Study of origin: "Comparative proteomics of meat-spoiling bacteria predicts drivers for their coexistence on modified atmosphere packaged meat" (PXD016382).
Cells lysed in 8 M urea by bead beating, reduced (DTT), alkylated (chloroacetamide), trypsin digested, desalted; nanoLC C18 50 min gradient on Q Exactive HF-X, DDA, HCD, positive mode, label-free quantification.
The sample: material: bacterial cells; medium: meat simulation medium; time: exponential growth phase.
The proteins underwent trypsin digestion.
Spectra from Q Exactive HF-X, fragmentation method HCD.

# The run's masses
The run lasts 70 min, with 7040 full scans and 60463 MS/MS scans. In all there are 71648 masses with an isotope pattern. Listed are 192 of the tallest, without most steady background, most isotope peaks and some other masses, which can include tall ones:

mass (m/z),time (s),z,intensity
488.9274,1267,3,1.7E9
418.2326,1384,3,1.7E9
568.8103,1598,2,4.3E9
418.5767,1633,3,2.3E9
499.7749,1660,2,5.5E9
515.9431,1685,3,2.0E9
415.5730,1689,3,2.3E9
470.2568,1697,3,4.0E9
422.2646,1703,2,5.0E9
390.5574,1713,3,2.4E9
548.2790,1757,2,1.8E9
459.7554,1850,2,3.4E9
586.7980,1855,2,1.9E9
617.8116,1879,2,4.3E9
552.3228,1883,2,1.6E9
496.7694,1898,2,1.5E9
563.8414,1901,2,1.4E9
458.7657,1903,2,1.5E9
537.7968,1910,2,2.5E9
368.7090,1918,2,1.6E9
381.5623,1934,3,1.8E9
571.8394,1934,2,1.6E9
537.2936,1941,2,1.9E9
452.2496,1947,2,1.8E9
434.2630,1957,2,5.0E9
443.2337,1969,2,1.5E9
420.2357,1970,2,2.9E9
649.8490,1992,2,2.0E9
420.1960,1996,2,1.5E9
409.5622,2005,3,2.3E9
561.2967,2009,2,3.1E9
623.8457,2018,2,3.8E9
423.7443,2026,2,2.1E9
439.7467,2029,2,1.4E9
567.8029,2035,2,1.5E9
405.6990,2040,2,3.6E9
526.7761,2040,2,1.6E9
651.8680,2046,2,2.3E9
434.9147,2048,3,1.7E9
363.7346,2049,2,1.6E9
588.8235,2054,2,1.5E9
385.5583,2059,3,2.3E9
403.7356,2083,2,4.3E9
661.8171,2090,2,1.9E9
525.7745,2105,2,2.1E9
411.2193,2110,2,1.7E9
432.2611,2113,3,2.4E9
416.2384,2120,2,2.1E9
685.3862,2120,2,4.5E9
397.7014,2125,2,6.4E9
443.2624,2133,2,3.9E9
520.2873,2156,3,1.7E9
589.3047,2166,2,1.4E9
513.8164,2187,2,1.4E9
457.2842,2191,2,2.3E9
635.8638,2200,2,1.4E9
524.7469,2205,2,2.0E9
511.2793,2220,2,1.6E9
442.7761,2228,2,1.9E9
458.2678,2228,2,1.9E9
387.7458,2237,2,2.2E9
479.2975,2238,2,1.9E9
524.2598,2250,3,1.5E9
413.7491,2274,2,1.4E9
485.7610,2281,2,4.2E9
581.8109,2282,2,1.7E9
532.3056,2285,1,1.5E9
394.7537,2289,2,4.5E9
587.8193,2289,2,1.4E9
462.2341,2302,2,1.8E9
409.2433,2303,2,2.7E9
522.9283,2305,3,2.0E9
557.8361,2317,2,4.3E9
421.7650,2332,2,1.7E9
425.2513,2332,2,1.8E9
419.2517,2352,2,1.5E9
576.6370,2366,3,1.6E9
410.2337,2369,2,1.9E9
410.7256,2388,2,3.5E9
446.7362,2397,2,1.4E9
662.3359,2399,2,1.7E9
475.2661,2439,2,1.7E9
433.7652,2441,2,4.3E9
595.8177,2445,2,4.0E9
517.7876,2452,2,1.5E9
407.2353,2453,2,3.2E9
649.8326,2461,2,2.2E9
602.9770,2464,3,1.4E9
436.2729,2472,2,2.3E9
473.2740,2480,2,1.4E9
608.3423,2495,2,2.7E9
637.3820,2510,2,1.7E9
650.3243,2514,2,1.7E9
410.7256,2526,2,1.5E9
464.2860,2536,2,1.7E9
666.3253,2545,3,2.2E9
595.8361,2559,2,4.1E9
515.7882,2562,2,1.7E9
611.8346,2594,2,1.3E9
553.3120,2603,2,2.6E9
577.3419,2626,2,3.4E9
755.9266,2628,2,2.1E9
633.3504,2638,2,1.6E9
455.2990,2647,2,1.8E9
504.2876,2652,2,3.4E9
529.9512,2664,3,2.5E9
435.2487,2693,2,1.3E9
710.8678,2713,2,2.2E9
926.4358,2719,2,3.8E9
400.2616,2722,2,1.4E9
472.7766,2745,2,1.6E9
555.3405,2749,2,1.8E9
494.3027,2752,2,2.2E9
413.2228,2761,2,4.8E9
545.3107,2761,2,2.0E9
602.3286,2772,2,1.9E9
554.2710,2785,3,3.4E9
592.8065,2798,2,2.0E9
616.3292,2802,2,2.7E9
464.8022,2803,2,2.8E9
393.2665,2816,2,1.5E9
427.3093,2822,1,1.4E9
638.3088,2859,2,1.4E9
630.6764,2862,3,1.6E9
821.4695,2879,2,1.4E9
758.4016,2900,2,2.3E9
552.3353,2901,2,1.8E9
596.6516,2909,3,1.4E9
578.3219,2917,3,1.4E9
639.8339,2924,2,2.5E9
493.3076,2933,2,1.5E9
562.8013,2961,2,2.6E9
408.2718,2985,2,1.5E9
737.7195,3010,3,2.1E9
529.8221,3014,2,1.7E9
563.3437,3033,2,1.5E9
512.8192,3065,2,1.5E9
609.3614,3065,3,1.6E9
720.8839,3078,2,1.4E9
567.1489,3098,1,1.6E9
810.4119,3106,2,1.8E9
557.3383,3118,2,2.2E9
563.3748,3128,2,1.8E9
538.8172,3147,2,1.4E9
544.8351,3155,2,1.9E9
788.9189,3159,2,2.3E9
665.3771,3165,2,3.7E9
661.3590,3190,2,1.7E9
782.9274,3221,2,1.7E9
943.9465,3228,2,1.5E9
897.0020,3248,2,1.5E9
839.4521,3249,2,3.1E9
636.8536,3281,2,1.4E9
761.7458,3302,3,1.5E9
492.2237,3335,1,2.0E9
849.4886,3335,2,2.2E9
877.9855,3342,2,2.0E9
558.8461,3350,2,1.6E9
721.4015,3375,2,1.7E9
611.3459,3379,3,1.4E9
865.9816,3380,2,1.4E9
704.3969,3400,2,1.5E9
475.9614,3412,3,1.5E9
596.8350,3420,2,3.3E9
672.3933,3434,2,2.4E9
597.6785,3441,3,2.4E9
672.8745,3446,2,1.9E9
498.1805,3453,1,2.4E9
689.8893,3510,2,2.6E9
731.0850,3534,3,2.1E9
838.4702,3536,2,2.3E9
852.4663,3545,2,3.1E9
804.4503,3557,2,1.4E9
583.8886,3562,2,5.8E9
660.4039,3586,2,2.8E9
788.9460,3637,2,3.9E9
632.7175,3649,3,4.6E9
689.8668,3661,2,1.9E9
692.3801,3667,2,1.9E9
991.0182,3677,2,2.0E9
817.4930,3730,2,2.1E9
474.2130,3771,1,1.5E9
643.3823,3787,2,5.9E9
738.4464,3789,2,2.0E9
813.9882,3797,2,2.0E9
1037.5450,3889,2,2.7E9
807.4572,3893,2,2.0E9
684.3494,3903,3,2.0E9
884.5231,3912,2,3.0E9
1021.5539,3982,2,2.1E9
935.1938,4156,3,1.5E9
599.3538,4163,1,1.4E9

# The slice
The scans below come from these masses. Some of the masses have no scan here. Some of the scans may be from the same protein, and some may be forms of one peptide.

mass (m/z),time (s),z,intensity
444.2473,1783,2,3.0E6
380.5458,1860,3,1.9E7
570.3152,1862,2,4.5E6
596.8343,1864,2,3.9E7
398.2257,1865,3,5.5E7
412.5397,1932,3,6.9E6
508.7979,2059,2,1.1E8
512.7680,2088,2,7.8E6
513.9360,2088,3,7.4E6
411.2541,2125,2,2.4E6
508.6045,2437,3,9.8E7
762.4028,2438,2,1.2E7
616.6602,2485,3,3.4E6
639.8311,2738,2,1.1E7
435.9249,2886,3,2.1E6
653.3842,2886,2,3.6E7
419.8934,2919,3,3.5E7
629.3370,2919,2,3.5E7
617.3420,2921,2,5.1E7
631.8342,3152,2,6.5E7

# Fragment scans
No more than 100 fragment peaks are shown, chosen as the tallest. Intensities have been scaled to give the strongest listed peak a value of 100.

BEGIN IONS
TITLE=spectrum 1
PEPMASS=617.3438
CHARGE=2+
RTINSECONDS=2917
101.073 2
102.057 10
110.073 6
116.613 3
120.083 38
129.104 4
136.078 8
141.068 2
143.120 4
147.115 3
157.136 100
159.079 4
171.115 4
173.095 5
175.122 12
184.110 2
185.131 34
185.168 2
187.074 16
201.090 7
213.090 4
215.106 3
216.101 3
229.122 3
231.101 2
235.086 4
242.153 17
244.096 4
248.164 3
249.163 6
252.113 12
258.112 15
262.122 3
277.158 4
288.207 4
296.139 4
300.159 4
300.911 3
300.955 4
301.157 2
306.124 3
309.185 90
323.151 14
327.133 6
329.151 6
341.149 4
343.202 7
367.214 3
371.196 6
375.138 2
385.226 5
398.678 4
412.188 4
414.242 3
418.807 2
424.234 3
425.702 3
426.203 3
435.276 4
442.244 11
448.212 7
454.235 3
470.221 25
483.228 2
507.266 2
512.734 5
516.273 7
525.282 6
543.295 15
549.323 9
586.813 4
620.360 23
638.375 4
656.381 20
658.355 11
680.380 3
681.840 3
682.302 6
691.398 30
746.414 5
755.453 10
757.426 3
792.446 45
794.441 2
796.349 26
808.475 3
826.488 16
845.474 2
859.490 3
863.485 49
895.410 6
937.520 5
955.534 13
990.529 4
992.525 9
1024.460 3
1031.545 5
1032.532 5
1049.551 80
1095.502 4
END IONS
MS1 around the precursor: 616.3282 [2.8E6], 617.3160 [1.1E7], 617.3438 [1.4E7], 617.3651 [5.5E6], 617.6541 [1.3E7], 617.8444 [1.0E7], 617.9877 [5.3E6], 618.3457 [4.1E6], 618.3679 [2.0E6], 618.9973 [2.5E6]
Best hit: AIGEATAANFLR
Certainty: 0.99
Marked peaks: 157.136 -> a2, 1049.551 -> y10, 863.485 -> y8, 792.446 -> y7, 120.083 -> imm(F), 185.131 -> b2, 691.398 -> y6, 620.360 -> y5, 242.153 -> b3, 187.074 -> internal-GE, 258.112 -> internal-GEA, 175.122 -> y1, 102.057 -> imm(E), 992.525 -> y9, 549.323 -> y4, 516.273 -> y10-H2O²⁺, 201.090 -> internal-EA, 343.202 -> a4, 371.196 -> b4, 525.282 -> y10²⁺, 1031.545 -> y10-H2O, 1032.532 -> y10-NH3, 173.095 -> internal-AT, 143.120 -> internal-IG-CO, 171.115 -> internal-IG, 300.159 -> internal-IGE, 288.207 -> y2, 435.276 -> y3, 159.079 -> internal-GE-CO, 262.122 -> internal-NF, 845.474 -> y8-H2O
Another precursor seems to contribute: NHAFPDNVEAVLTGHTK (3+, m/z 617.32): 147.115 -> y1, 248.164 -> y2, 252.113 -> b2, 323.151 -> b3, 385.226 -> y3, 442.244 -> y4, 470.221 -> b4, 543.295 -> y5, 656.381 -> y6, 682.302 -> b6, 755.453 -> y7, 796.349 -> b7, 826.488 -> y8, 955.534 -> y9, 1024.460 -> b9, 1095.502 -> b10

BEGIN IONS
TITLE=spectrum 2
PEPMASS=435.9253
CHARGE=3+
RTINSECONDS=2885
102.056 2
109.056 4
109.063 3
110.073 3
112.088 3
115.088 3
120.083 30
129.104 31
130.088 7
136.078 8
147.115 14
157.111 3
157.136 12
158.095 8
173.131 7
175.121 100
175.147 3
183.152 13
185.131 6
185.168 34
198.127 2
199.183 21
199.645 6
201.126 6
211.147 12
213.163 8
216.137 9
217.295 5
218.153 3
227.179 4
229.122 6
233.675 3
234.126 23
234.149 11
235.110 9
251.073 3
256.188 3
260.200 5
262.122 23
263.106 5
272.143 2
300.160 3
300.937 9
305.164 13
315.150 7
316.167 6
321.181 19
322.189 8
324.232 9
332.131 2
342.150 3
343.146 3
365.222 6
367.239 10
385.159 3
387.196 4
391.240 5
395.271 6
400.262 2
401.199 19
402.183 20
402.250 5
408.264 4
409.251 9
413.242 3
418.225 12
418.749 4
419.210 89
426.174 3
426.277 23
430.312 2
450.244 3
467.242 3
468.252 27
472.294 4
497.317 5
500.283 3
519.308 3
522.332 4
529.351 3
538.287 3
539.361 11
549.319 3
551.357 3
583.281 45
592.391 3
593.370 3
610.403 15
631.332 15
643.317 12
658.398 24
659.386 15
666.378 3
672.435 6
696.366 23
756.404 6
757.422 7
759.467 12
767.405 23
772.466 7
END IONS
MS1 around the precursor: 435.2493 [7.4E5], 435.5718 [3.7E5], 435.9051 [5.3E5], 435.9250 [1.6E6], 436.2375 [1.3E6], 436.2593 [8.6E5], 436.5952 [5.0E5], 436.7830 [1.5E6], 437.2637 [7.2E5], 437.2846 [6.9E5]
Best hit: SKPIIALDFSSK
Certainty: 0.99
Marked peaks: 583.281 -> y5, 129.104 -> y1-H2O, 120.083 -> imm(F), 468.252 -> y4, 426.277 -> b4, 696.366 -> y6, 767.405 -> y7, 321.181 -> y3, 610.403 -> b6, 147.115 -> y1, 234.149 -> y2, 539.361 -> b5, 409.251 -> b4-NH3, 216.137 -> b2, 324.232 -> internal-PII, 130.088 -> y1-NH3, 395.271 -> internal-PIIA, 408.264 -> b4-H2O, 522.332 -> b5-NH3, 300.160 -> internal-ALD, 450.244 -> y4-H2O, 109.063 -> y2-NH3²⁺, 593.370 -> b6-NH3, 413.242 -> internal-IALD, 592.391 -> b6-H2O, 198.127 -> b2-H2O

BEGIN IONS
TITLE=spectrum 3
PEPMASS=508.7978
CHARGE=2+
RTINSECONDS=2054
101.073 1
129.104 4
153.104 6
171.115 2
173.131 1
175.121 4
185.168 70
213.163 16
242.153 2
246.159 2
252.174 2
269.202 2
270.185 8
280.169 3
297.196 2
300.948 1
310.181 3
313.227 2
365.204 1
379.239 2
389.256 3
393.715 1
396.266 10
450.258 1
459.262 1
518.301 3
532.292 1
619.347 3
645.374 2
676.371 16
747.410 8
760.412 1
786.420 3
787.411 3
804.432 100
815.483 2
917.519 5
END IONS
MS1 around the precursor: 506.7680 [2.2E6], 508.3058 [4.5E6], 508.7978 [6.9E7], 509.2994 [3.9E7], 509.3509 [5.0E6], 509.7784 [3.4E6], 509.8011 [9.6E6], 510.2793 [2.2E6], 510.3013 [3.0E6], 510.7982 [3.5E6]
Best hit: VIGAGTETIR
Certainty: 0.99
Marked peaks: 804.432 -> y8, 185.168 -> a2, 676.371 -> y6, 213.163 -> b2, 270.185 -> b3, 747.410 -> y7, 917.519 -> y9, 175.121 -> y1, 389.256 -> y3, 786.420 -> y8-H2O, 619.347 -> y5, 787.411 -> y8-NH3, 310.181 -> y5²⁺, 518.301 -> y4, 171.115 -> internal-IG, 252.174 -> b3-H2O, 242.153 -> internal-IGA, 365.204 -> y7-H2O²⁺, 459.262 -> y9²⁺, 393.715 -> y8-H2O²⁺, 450.258 -> y9-H2O²⁺

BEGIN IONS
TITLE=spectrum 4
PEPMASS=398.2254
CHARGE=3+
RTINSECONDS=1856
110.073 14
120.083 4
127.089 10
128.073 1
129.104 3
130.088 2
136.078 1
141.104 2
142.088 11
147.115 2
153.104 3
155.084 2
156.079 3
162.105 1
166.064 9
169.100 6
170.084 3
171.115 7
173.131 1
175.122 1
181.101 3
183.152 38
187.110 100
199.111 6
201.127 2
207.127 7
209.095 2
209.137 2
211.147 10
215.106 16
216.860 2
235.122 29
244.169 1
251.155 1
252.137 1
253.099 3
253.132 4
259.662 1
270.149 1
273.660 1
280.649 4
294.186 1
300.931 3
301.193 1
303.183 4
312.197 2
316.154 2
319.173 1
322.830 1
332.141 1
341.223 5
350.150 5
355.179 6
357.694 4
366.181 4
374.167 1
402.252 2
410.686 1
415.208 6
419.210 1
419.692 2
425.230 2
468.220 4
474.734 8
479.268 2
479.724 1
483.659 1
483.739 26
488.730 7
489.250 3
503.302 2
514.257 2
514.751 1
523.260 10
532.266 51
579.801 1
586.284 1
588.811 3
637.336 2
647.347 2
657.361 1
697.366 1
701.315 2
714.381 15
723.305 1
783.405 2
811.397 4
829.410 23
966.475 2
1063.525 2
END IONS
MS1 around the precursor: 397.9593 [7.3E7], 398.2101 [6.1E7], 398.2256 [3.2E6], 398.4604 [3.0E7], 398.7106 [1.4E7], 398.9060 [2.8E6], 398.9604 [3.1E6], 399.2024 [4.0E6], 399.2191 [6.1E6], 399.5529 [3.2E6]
Best hit: LHDIPNTVQR
Certainty: 0.90
Marked peaks: 110.073 -> imm(H), 303.183 -> y2, 366.181 -> b3, 479.268 -> b4, 402.252 -> y3, 503.302 -> y4, 175.122 -> y1, 251.155 -> b2, 697.366 -> y6-NH3

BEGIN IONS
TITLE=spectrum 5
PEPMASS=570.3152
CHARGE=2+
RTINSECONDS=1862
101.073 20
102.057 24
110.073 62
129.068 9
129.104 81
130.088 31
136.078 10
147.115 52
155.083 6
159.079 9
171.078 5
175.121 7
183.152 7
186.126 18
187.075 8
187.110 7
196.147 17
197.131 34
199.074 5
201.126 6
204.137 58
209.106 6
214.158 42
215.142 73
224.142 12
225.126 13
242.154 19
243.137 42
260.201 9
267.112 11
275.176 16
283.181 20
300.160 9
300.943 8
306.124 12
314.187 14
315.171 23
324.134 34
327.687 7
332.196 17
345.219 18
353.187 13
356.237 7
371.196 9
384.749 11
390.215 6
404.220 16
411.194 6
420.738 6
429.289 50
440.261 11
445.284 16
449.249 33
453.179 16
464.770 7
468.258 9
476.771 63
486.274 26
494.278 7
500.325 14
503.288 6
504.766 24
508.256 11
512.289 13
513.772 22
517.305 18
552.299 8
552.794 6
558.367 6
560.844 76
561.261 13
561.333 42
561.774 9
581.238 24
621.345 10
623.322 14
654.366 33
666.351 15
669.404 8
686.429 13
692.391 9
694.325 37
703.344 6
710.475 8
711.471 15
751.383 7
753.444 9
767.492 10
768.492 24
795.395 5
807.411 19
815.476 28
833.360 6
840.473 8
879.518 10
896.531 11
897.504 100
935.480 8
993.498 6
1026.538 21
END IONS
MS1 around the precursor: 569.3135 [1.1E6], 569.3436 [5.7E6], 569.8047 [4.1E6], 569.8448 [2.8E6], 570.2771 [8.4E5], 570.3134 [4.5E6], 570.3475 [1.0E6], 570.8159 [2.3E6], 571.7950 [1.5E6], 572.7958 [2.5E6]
Best hit: LEGSVHIEGAK
Certainty: 0.98
Marked peaks: 129.104 -> y1-H2O, 215.142 -> a2, 110.073 -> imm(H), 147.115 -> y1, 243.137 -> b2, 449.249 -> y9²⁺, 654.366 -> y6, 130.088 -> y1-NH3, 504.766 -> y10-H2O²⁺, 102.057 -> imm(E), 513.772 -> y10²⁺, 1026.538 -> y10, 517.305 -> y5, 404.220 -> y4, 275.176 -> y3, 623.322 -> b6, 225.126 -> b2-H2O, 300.160 -> b3, 371.196 -> internal-IEGA, 753.444 -> y7, 840.473 -> y8, 327.687 -> y6²⁺, 201.126 -> y2-NH3, 420.738 -> y8²⁺
Another precursor seems to contribute: DAHEQLLQGK (2+, m/z 569.80): 187.075 -> b2, 204.137 -> y2, 324.134 -> b3, 332.196 -> y3, 445.284 -> y4, 453.179 -> b4, 558.367 -> y5, 581.238 -> b5, 686.429 -> y6, 694.325 -> b6, 807.411 -> b7, 815.476 -> y7

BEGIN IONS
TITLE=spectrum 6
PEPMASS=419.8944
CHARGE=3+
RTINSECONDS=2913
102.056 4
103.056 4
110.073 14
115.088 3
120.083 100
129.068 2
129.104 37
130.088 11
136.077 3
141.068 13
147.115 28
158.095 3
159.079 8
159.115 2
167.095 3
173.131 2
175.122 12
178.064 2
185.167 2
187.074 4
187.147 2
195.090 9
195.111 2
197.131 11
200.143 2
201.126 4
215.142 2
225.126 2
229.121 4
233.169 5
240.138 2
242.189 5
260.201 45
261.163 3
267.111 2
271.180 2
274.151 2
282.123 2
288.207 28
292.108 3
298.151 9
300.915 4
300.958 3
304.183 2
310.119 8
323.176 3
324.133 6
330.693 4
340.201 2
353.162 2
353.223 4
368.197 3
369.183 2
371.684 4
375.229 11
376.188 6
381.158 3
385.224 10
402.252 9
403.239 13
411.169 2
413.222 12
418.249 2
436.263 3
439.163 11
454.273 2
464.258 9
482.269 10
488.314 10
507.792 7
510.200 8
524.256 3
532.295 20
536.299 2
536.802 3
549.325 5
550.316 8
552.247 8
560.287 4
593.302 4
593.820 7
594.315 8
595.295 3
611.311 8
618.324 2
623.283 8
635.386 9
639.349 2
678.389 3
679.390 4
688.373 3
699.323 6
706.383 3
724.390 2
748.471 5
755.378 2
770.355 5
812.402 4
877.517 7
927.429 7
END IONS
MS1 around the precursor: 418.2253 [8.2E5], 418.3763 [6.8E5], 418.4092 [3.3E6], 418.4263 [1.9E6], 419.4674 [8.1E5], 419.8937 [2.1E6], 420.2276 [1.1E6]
Best hit: ADGHEIFLDLK
Certainty: 0.99
Marked peaks: 120.083 -> imm(F), 260.201 -> y2, 129.104 -> y1-H2O, 147.115 -> y1, 110.073 -> imm(H), 375.229 -> y3, 439.163 -> internal-DGHE, 130.088 -> y1-NH3, 488.314 -> y4, 635.386 -> y5, 510.200 -> b5, 310.119 -> internal-DGH, 623.283 -> b6, 159.079 -> a2, 877.517 -> y7, 507.792 -> y8²⁺, 593.820 -> y10²⁺, 324.133 -> internal-GHE, 748.471 -> y6, 242.189 -> y2-H2O, 770.355 -> b7, 187.074 -> b2, 102.056 -> imm(E), 536.802 -> y9²⁺ 13C, 595.295 -> a6, 381.158 -> b4, 536.299 -> y9²⁺, 353.162 -> a4

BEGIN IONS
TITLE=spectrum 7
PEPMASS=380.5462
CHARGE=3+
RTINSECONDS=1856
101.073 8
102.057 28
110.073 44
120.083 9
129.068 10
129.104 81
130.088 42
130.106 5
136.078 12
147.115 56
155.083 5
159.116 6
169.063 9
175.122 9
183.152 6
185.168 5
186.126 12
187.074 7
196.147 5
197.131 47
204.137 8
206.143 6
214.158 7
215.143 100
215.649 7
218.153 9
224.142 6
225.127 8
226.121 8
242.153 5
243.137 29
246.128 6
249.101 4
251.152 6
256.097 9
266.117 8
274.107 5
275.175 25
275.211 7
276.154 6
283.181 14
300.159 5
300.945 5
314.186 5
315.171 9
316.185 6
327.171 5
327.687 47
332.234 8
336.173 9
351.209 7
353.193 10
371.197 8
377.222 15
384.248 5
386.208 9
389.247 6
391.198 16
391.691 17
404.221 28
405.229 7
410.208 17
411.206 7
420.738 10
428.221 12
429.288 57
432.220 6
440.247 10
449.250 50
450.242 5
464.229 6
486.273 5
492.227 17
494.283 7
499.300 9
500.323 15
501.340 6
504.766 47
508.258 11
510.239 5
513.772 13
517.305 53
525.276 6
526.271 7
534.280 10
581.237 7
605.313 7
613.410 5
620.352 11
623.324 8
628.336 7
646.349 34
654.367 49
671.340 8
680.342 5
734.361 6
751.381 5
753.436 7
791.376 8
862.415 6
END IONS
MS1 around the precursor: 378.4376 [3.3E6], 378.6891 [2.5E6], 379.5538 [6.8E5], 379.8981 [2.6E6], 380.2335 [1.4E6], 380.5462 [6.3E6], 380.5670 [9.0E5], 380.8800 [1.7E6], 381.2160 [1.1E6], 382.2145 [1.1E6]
Same neutral mass as scan 5, in a different charge state and at about the same time. Shared peaks include that scan's y4, y5, y6, y6²⁺, y7, y8²⁺, y9²⁺ and y10²⁺.
Best hit: LEGSVHIEGAK
Certainty: 0.99
Marked peaks: 215.143 -> a2, 129.104 -> y1-H2O, 147.115 -> y1, 517.305 -> y5, 449.250 -> y9²⁺, 654.367 -> y6, 327.687 -> y6²⁺, 504.766 -> y10-H2O²⁺, 110.073 -> imm(H), 130.088 -> y1-NH3, 243.137 -> b2, 404.221 -> y4, 102.057 -> imm(E), 275.175 -> y3, 377.222 -> y7²⁺, 513.772 -> y10²⁺, 440.247 -> y9-H2O²⁺, 420.738 -> y8²⁺, 129.068 -> internal-GA, 256.097 -> internal-EGS-H2O, 386.208 -> y4-H2O, 218.153 -> y2, 169.063 -> internal-EG-H2O, 101.073 -> internal-GA-CO, 225.127 -> b2-H2O, 623.324 -> b6, 187.074 -> internal-EG, 753.436 -> y7, 605.313 -> b6-H2O, 251.152 -> internal-HI, 130.106 -> y1-H2O 13C, 300.159 -> b3, 274.107 -> internal-EGS
Another precursor seems to contribute: QIEGPLAPGKK (3+, m/z 379.90): 242.153 -> b2, 275.211 -> y2, 332.234 -> y3, 371.197 -> b3, 428.221 -> b4, 429.288 -> y4, 500.323 -> y5, 525.276 -> b5, 613.410 -> y6

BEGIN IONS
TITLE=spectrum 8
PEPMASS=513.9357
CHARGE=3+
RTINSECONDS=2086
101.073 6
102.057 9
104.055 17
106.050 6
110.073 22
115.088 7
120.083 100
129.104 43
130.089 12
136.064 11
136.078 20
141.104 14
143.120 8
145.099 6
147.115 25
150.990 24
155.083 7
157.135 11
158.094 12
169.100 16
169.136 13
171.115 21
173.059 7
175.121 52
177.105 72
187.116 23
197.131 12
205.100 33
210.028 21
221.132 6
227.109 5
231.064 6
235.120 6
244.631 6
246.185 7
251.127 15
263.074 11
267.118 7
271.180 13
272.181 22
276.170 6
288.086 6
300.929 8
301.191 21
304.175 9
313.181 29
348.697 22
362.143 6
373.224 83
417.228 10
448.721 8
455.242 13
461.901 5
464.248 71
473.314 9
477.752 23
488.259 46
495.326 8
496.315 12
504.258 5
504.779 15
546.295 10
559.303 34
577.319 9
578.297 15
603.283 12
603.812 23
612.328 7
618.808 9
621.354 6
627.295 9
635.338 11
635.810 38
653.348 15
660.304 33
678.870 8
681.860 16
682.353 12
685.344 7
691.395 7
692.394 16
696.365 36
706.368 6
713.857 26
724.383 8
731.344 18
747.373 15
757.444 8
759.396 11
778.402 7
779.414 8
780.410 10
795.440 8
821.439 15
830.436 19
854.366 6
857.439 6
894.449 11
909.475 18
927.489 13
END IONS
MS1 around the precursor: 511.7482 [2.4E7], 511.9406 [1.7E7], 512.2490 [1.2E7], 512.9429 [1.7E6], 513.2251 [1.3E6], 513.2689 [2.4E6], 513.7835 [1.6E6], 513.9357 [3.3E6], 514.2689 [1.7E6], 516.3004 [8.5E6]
Best hit: LGVDM(+15.99)VNVHAAGGQR
Certainty: 0.99
Marked peaks: 175.121 -> y1, 488.259 -> y5, 635.810 -> y12²⁺, 696.365 -> y7, 559.303 -> y6, 713.857 -> y14²⁺, 603.812 -> y12-CH4SO²⁺, 110.073 -> imm(H), 171.115 -> b2, 909.475 -> y9, 104.055 -> imm(M), 681.860 -> y14-CH4SO²⁺, 504.779 -> y10²⁺, 653.348 -> y13-CH4SO²⁺, 578.297 -> y11²⁺, 455.242 -> y9²⁺, 158.094 -> y1-NH3, 546.295 -> y11-CH4SO²⁺, 417.228 -> y4, 627.295 -> y12-NH3²⁺, 143.120 -> a2, 795.440 -> y8, 685.344 -> y13²⁺, 778.402 -> y8-NH3, 362.143 -> internal-VDM(+15.99), 101.073 -> imm(Q)

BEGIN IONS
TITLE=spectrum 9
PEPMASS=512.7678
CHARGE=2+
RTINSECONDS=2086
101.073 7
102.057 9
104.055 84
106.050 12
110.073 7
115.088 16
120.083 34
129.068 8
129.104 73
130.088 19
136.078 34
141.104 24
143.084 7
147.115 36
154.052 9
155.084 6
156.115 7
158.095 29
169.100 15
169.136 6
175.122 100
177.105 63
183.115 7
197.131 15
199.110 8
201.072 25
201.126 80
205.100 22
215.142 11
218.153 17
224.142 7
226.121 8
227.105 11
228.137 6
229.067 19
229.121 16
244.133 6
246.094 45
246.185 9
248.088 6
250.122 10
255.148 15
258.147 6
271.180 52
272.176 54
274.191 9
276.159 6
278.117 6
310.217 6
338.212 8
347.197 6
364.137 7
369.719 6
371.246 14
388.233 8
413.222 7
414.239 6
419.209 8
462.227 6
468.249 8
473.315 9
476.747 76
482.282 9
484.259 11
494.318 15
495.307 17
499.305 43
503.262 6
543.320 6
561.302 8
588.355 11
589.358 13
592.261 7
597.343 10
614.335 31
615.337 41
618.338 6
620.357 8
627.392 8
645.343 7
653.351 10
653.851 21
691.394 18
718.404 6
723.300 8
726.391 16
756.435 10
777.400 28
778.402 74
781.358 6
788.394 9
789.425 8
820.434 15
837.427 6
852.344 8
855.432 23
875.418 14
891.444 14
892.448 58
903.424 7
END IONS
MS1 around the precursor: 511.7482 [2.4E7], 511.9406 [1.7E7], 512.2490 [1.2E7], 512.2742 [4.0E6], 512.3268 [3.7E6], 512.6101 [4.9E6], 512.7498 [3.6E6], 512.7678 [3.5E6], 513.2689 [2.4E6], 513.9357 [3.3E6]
Best hit: GFEAM(+15.99)GAVVK
Certainty: 0.99
Marked peaks: 104.055 -> imm(M), 129.104 -> y1-H2O, 177.105 -> a2, 147.115 -> y1, 120.083 -> imm(F), 205.100 -> b2, 130.088 -> y1-NH3, 691.394 -> y7, 820.434 -> y8, 484.259 -> y9²⁺, 756.435 -> y8-CH4SO, 473.315 -> y5, 102.057 -> imm(E), 246.185 -> y2, 627.392 -> y7-CH4SO, 620.357 -> y6
Another precursor seems to contribute: MNYDQVPR (2+, m/z 511.75): 175.122 -> y1, 246.094 -> b2, 272.176 -> y2, 371.246 -> y3, 499.305 -> y4, 614.335 -> y5, 777.400 -> y6, 891.444 -> y7

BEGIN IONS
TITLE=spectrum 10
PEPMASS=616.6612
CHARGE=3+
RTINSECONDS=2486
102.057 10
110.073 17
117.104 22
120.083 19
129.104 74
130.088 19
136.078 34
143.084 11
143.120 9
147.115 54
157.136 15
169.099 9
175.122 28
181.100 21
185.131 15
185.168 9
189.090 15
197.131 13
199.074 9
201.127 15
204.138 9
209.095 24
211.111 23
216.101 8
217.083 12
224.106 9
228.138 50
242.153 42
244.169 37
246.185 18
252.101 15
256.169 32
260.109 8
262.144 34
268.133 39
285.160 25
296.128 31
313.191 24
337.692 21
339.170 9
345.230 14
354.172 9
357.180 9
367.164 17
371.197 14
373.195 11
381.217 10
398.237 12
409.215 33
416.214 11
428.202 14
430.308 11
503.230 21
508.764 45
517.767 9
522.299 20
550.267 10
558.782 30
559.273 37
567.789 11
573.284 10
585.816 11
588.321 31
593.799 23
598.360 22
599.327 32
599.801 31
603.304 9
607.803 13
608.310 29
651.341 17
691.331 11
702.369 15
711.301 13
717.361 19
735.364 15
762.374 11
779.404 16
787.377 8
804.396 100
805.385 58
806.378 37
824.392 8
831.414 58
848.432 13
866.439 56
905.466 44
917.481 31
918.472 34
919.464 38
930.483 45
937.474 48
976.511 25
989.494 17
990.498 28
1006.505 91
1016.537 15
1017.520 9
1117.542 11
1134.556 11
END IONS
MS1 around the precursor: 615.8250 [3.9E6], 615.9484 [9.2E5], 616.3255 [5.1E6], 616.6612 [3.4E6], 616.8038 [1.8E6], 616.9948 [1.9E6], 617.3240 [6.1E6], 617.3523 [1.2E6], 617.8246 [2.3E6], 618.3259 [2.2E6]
Best hit: LREM(+15.99)GVEVISENEGLR at M+1
Certainty: 0.99
Marked peaks: 804.396 -> y7, 831.414 -> b7, 930.483 -> b8, 588.321 -> y5, 917.481 -> y8, 175.122 -> y1, 717.361 -> y6, 651.341 -> y12²⁺, 1016.537 -> y9, 702.369 -> b6, 345.230 -> y3, 416.214 -> b7²⁺, 102.057 -> imm(E), 603.304 -> b5, 787.377 -> y7-NH3

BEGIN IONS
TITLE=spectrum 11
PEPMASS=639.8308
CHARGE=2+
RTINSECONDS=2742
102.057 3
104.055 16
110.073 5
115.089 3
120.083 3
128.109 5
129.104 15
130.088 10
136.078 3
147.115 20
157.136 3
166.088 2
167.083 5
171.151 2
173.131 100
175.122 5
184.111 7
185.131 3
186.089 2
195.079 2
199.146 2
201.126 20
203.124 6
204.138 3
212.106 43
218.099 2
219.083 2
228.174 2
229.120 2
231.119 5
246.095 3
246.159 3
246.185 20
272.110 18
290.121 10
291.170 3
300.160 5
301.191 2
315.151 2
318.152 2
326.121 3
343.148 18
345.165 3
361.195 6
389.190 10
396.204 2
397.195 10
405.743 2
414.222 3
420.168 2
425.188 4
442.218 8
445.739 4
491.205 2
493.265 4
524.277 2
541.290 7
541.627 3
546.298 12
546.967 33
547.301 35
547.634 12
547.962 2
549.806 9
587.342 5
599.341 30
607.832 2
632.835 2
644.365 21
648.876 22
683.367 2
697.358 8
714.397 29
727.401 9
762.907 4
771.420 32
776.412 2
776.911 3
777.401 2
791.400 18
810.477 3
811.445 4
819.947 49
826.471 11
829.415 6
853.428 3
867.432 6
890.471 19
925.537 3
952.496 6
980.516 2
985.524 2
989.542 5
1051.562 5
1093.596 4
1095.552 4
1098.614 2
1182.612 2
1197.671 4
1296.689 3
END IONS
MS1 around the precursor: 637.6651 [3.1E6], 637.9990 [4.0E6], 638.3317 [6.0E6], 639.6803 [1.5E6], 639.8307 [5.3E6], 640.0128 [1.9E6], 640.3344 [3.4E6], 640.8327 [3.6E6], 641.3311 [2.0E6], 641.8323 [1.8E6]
Best hit: ASMVVM(+15.99)GPMLAR
Certainty: 0.99
Marked peaks: 644.365 -> y6, 890.471 -> y8, 791.400 -> y7, 272.110 -> b3-H2O, 104.055 -> imm(M), 826.471 -> y8-CH4SO, 290.121 -> b3, 389.190 -> b4, 727.401 -> y7-CH4SO, 361.195 -> a4, 175.122 -> y1, 989.542 -> y9, 587.342 -> y5, 445.739 -> y8²⁺, 925.537 -> y9-CH4SO, 246.159 -> y2, 607.832 -> parent-CH4SO²⁺, 396.204 -> y7²⁺
Another precursor seems to contribute: LADIDEVSYVR (2+, m/z 640.34): 185.131 -> b2, 300.160 -> b3, 867.432 -> y7, 980.516 -> y8, 1095.552 -> y9

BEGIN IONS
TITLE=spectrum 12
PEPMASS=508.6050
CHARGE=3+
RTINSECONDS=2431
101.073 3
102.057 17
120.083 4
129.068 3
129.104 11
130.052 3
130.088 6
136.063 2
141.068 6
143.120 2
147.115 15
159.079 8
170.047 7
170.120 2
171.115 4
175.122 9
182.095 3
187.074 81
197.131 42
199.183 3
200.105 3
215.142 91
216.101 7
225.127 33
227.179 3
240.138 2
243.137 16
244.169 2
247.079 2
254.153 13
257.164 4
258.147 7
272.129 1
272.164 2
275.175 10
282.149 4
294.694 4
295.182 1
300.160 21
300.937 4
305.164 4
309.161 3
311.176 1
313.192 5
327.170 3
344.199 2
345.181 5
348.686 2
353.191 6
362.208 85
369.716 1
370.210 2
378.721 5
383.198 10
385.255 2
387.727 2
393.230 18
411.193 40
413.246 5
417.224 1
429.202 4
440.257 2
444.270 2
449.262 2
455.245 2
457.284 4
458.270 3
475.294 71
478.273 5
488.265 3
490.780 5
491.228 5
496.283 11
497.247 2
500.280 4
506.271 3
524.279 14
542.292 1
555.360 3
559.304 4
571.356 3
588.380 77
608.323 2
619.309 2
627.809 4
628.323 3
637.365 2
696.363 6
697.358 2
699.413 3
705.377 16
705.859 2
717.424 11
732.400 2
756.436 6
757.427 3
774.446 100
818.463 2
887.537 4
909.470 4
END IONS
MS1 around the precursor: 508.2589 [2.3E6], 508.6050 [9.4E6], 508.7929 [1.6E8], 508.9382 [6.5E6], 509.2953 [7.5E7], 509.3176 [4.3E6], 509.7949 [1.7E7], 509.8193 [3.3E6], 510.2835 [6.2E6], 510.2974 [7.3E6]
Compared with scan 8, this peptide measures about 15.99 Da lighter. Shared peaks include scan 8's b2, y1, y4, y5, y6, y7, y9 and y9²⁺. Moved by the same mass, divided by the ion's charge: that scan's y12²⁺ to 627.809, y14²⁺ to 705.859.
Best hit: LGVDMVNVHAAGGQR
Certainty: 0.90
Marked peaks: 175.122 -> y1, 696.363 -> y7, 559.304 -> y6, 627.809 -> y12²⁺, 909.470 -> y9, 171.115 -> b2, 101.073 -> imm(Q), 488.265 -> y5, 705.859 -> y14²⁺, 348.686 -> y7²⁺, 455.245 -> y9²⁺, 619.309 -> y12-NH3²⁺, 143.120 -> a2, 417.224 -> y4

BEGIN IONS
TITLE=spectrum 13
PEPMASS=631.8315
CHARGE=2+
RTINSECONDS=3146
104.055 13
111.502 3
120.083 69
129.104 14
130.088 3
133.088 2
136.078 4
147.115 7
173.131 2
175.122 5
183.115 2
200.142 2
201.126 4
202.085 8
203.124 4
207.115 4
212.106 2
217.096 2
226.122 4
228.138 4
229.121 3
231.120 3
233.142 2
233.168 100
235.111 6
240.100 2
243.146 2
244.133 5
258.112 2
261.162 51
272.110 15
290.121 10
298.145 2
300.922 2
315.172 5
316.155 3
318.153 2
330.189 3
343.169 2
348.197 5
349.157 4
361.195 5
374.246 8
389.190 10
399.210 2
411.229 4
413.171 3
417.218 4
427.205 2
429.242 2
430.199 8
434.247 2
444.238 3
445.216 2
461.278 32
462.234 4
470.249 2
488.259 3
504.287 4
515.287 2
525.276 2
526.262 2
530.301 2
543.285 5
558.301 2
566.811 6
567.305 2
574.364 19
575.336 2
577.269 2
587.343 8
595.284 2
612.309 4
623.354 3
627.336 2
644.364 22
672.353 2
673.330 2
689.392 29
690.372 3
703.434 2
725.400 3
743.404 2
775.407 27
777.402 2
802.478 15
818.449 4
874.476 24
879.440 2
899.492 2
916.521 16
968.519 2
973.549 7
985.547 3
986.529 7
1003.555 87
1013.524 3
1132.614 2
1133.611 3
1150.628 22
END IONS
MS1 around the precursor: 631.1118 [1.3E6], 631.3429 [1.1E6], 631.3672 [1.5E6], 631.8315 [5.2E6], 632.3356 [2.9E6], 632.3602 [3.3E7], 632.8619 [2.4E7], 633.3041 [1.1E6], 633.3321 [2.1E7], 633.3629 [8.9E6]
Compared with scan 11, this peptide measures about 16.00 Da lighter. The peaks in common include scan 11's b3, b4, y1, y5 and y6. Moved by the same mass: scan 11's y7 to 775.407, y8 to 874.476, y9 to 973.549.
Best hit: ASMVVMGPMLAR
Certainty: 0.99
Marked peaks: 775.407 -> y7, 874.476 -> y8, 644.364 -> y6, 272.110 -> b3-H2O, 104.055 -> imm(M), 290.121 -> b3, 389.190 -> b4, 587.343 -> y5, 973.549 -> y9, 361.195 -> a4, 175.122 -> y1, 488.259 -> b5, 470.249 -> b5-H2O, 627.336 -> y6-NH3
Another precursor seems to contribute: IFSNLDISLNK (2+, m/z 632.36): 147.115 -> y1, 261.162 -> b2, 348.197 -> b3, 374.246 -> y3, 461.278 -> y4, 574.364 -> y5, 689.392 -> y6, 802.478 -> y7, 916.521 -> y8, 1003.555 -> b9, 1150.628 -> y10

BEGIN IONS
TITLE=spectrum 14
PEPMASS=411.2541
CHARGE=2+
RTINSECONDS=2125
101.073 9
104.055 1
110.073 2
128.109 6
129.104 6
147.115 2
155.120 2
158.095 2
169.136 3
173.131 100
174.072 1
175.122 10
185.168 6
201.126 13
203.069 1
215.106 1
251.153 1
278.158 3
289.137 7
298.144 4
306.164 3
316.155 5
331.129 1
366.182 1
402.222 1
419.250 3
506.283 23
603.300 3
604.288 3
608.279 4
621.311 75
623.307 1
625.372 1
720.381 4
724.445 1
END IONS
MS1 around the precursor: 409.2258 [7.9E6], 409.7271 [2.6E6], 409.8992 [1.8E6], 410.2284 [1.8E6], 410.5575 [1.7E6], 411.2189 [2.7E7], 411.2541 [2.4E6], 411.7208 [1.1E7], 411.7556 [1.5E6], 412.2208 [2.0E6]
Best hit: PVDLHLK
Certainty: 0.55
Alternatives: something unlisted, probability 0.45
Marked peaks: 169.136 -> a2, 110.073 -> imm(H), 147.115 -> y1, 625.372 -> y5, 724.445 -> y6

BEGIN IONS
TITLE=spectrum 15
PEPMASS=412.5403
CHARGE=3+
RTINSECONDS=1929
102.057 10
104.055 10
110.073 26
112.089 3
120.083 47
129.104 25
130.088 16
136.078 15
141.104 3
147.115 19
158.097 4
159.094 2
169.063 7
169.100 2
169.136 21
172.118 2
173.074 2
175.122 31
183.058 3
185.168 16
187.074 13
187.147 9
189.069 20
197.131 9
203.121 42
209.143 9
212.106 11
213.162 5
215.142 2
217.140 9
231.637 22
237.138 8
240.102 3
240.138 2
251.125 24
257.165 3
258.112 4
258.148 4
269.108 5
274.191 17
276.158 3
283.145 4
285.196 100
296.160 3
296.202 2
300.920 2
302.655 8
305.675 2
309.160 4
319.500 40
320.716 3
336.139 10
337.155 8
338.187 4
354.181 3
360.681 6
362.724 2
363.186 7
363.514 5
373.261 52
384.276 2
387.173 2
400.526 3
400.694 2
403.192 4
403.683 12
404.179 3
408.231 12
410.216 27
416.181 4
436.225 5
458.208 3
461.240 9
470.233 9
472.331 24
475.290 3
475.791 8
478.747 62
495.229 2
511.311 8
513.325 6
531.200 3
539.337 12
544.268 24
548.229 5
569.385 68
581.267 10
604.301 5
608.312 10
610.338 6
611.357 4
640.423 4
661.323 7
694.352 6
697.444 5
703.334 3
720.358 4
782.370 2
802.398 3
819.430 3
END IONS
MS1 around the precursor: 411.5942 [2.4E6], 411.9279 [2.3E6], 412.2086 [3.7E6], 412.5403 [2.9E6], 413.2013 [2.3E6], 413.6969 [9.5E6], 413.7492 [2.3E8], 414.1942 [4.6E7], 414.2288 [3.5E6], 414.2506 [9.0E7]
Best hit: FMHVEEMRR at M+1
Certainty: 0.99
Marked peaks: 478.747 -> y7²⁺, 120.083 -> imm(F), 319.500 -> y7³⁺, 175.122 -> y1, 410.216 -> y6²⁺, 110.073 -> imm(H), 544.268 -> y8²⁺, 251.125 -> a2, 231.637 -> y3²⁺, 102.057 -> imm(E), 104.055 -> imm(M), 470.233 -> y7-NH3²⁺, 360.681 -> y5²⁺, 416.181 -> b3, 158.097 -> y1-NH3, 720.358 -> y5, 112.089 -> imm(R-NH3), 703.334 -> y5-NH3, 819.430 -> y6, 802.398 -> y6-NH3, 296.160 -> y4²⁺, 387.173 -> b6²⁺, 495.229 -> internal-HVEE

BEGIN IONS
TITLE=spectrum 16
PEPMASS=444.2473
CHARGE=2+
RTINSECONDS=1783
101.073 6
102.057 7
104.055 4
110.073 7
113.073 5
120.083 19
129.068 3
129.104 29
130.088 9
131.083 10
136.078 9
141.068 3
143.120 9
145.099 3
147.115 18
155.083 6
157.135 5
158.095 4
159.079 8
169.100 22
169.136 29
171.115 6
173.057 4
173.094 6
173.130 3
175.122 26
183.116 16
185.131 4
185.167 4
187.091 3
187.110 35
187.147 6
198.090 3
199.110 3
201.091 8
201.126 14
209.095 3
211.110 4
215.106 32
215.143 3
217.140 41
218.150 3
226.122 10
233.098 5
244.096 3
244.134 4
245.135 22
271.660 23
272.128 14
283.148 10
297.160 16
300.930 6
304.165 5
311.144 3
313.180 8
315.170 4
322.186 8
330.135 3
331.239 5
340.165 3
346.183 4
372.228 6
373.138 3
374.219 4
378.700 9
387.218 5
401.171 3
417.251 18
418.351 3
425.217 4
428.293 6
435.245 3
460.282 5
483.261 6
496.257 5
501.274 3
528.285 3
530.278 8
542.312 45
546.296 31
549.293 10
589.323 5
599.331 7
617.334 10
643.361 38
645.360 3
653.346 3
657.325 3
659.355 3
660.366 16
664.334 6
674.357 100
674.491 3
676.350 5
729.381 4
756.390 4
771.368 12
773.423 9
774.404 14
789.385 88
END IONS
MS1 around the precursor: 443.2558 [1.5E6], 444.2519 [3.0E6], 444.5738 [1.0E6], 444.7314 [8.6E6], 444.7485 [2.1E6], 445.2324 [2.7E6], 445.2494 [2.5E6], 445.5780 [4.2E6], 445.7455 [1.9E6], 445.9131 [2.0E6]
Best hit: IMTPAQAR
Certainty: 0.90
Marked peaks: 542.312 -> y5, 217.140 -> a2, 643.361 -> y6, 175.122 -> y1, 271.660 -> y5²⁺, 245.135 -> b2, 297.160 -> internal-PAQ, 774.404 -> y7, 378.700 -> y7-H2O²⁺, 313.180 -> y6-H2O²⁺, 322.186 -> y6²⁺, 101.073 -> imm(Q), 346.183 -> b3, 756.390 -> y7-H2O, 104.055 -> imm(M), 374.219 -> y3, 158.095 -> y1-NH3, 435.245 -> parent-H2O²⁺

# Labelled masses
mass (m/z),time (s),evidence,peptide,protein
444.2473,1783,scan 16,IMTPAQAR,pyrF
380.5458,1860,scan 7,LEGSVHIEGAK,murA
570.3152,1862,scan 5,LEGSVHIEGAK,murA
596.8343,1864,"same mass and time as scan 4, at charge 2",LHDIPNTVQR,pyrF
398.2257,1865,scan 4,LHDIPNTVQR,pyrF
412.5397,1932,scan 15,FMHVEEMRR at M+1,murA
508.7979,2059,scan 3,VIGAGTETIR,murA
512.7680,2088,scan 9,GFEAM(+15.99)GAVVK,murA
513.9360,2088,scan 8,LGVDM(+15.99)VNVHAAGGQR,pyrF
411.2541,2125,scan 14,PVDLHLK (uncertain),"murA, if the peptide is right"
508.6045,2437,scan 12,LGVDMVNVHAAGGQR,pyrF
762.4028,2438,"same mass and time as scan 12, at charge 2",LGVDMVNVHAAGGQR,pyrF
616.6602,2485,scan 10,LREM(+15.99)GVEVISENEGLR at M+1,murA
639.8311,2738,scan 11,ASMVVM(+15.99)GPMLAR,murA
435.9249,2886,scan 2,SKPIIALDFSSK,pyrF
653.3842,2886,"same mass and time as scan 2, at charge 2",SKPIIALDFSSK,pyrF
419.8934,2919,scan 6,ADGHEIFLDLK,pyrF
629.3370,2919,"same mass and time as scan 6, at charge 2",ADGHEIFLDLK,pyrF
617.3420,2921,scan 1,AIGEATAANFLR,pyrF
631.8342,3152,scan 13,ASMVVMGPMLAR,murA

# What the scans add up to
- Scans 1, 2, 4, 6, 8, 12 and 16: 6 peptides of Orotidine 5'-phosphate decarboxylase (pyrF, A0A1D2LDZ6). These scans cover residues 2-13, 50-70, 78-92, 165-176 and 194-201 of its 238 residues.
- Scans 3, 5, 7, 9, 10, 11, 13 and 15: 6 peptides of UDP-N-acetylglucosamine 1-carboxyvinyltransferase (murA, A0A1D2JY01). These scans cover residues 12-22, 94-105, 130-139, 206-215, 267-282 and 332-340 of its 433 residues. Scan 14 may belong here too.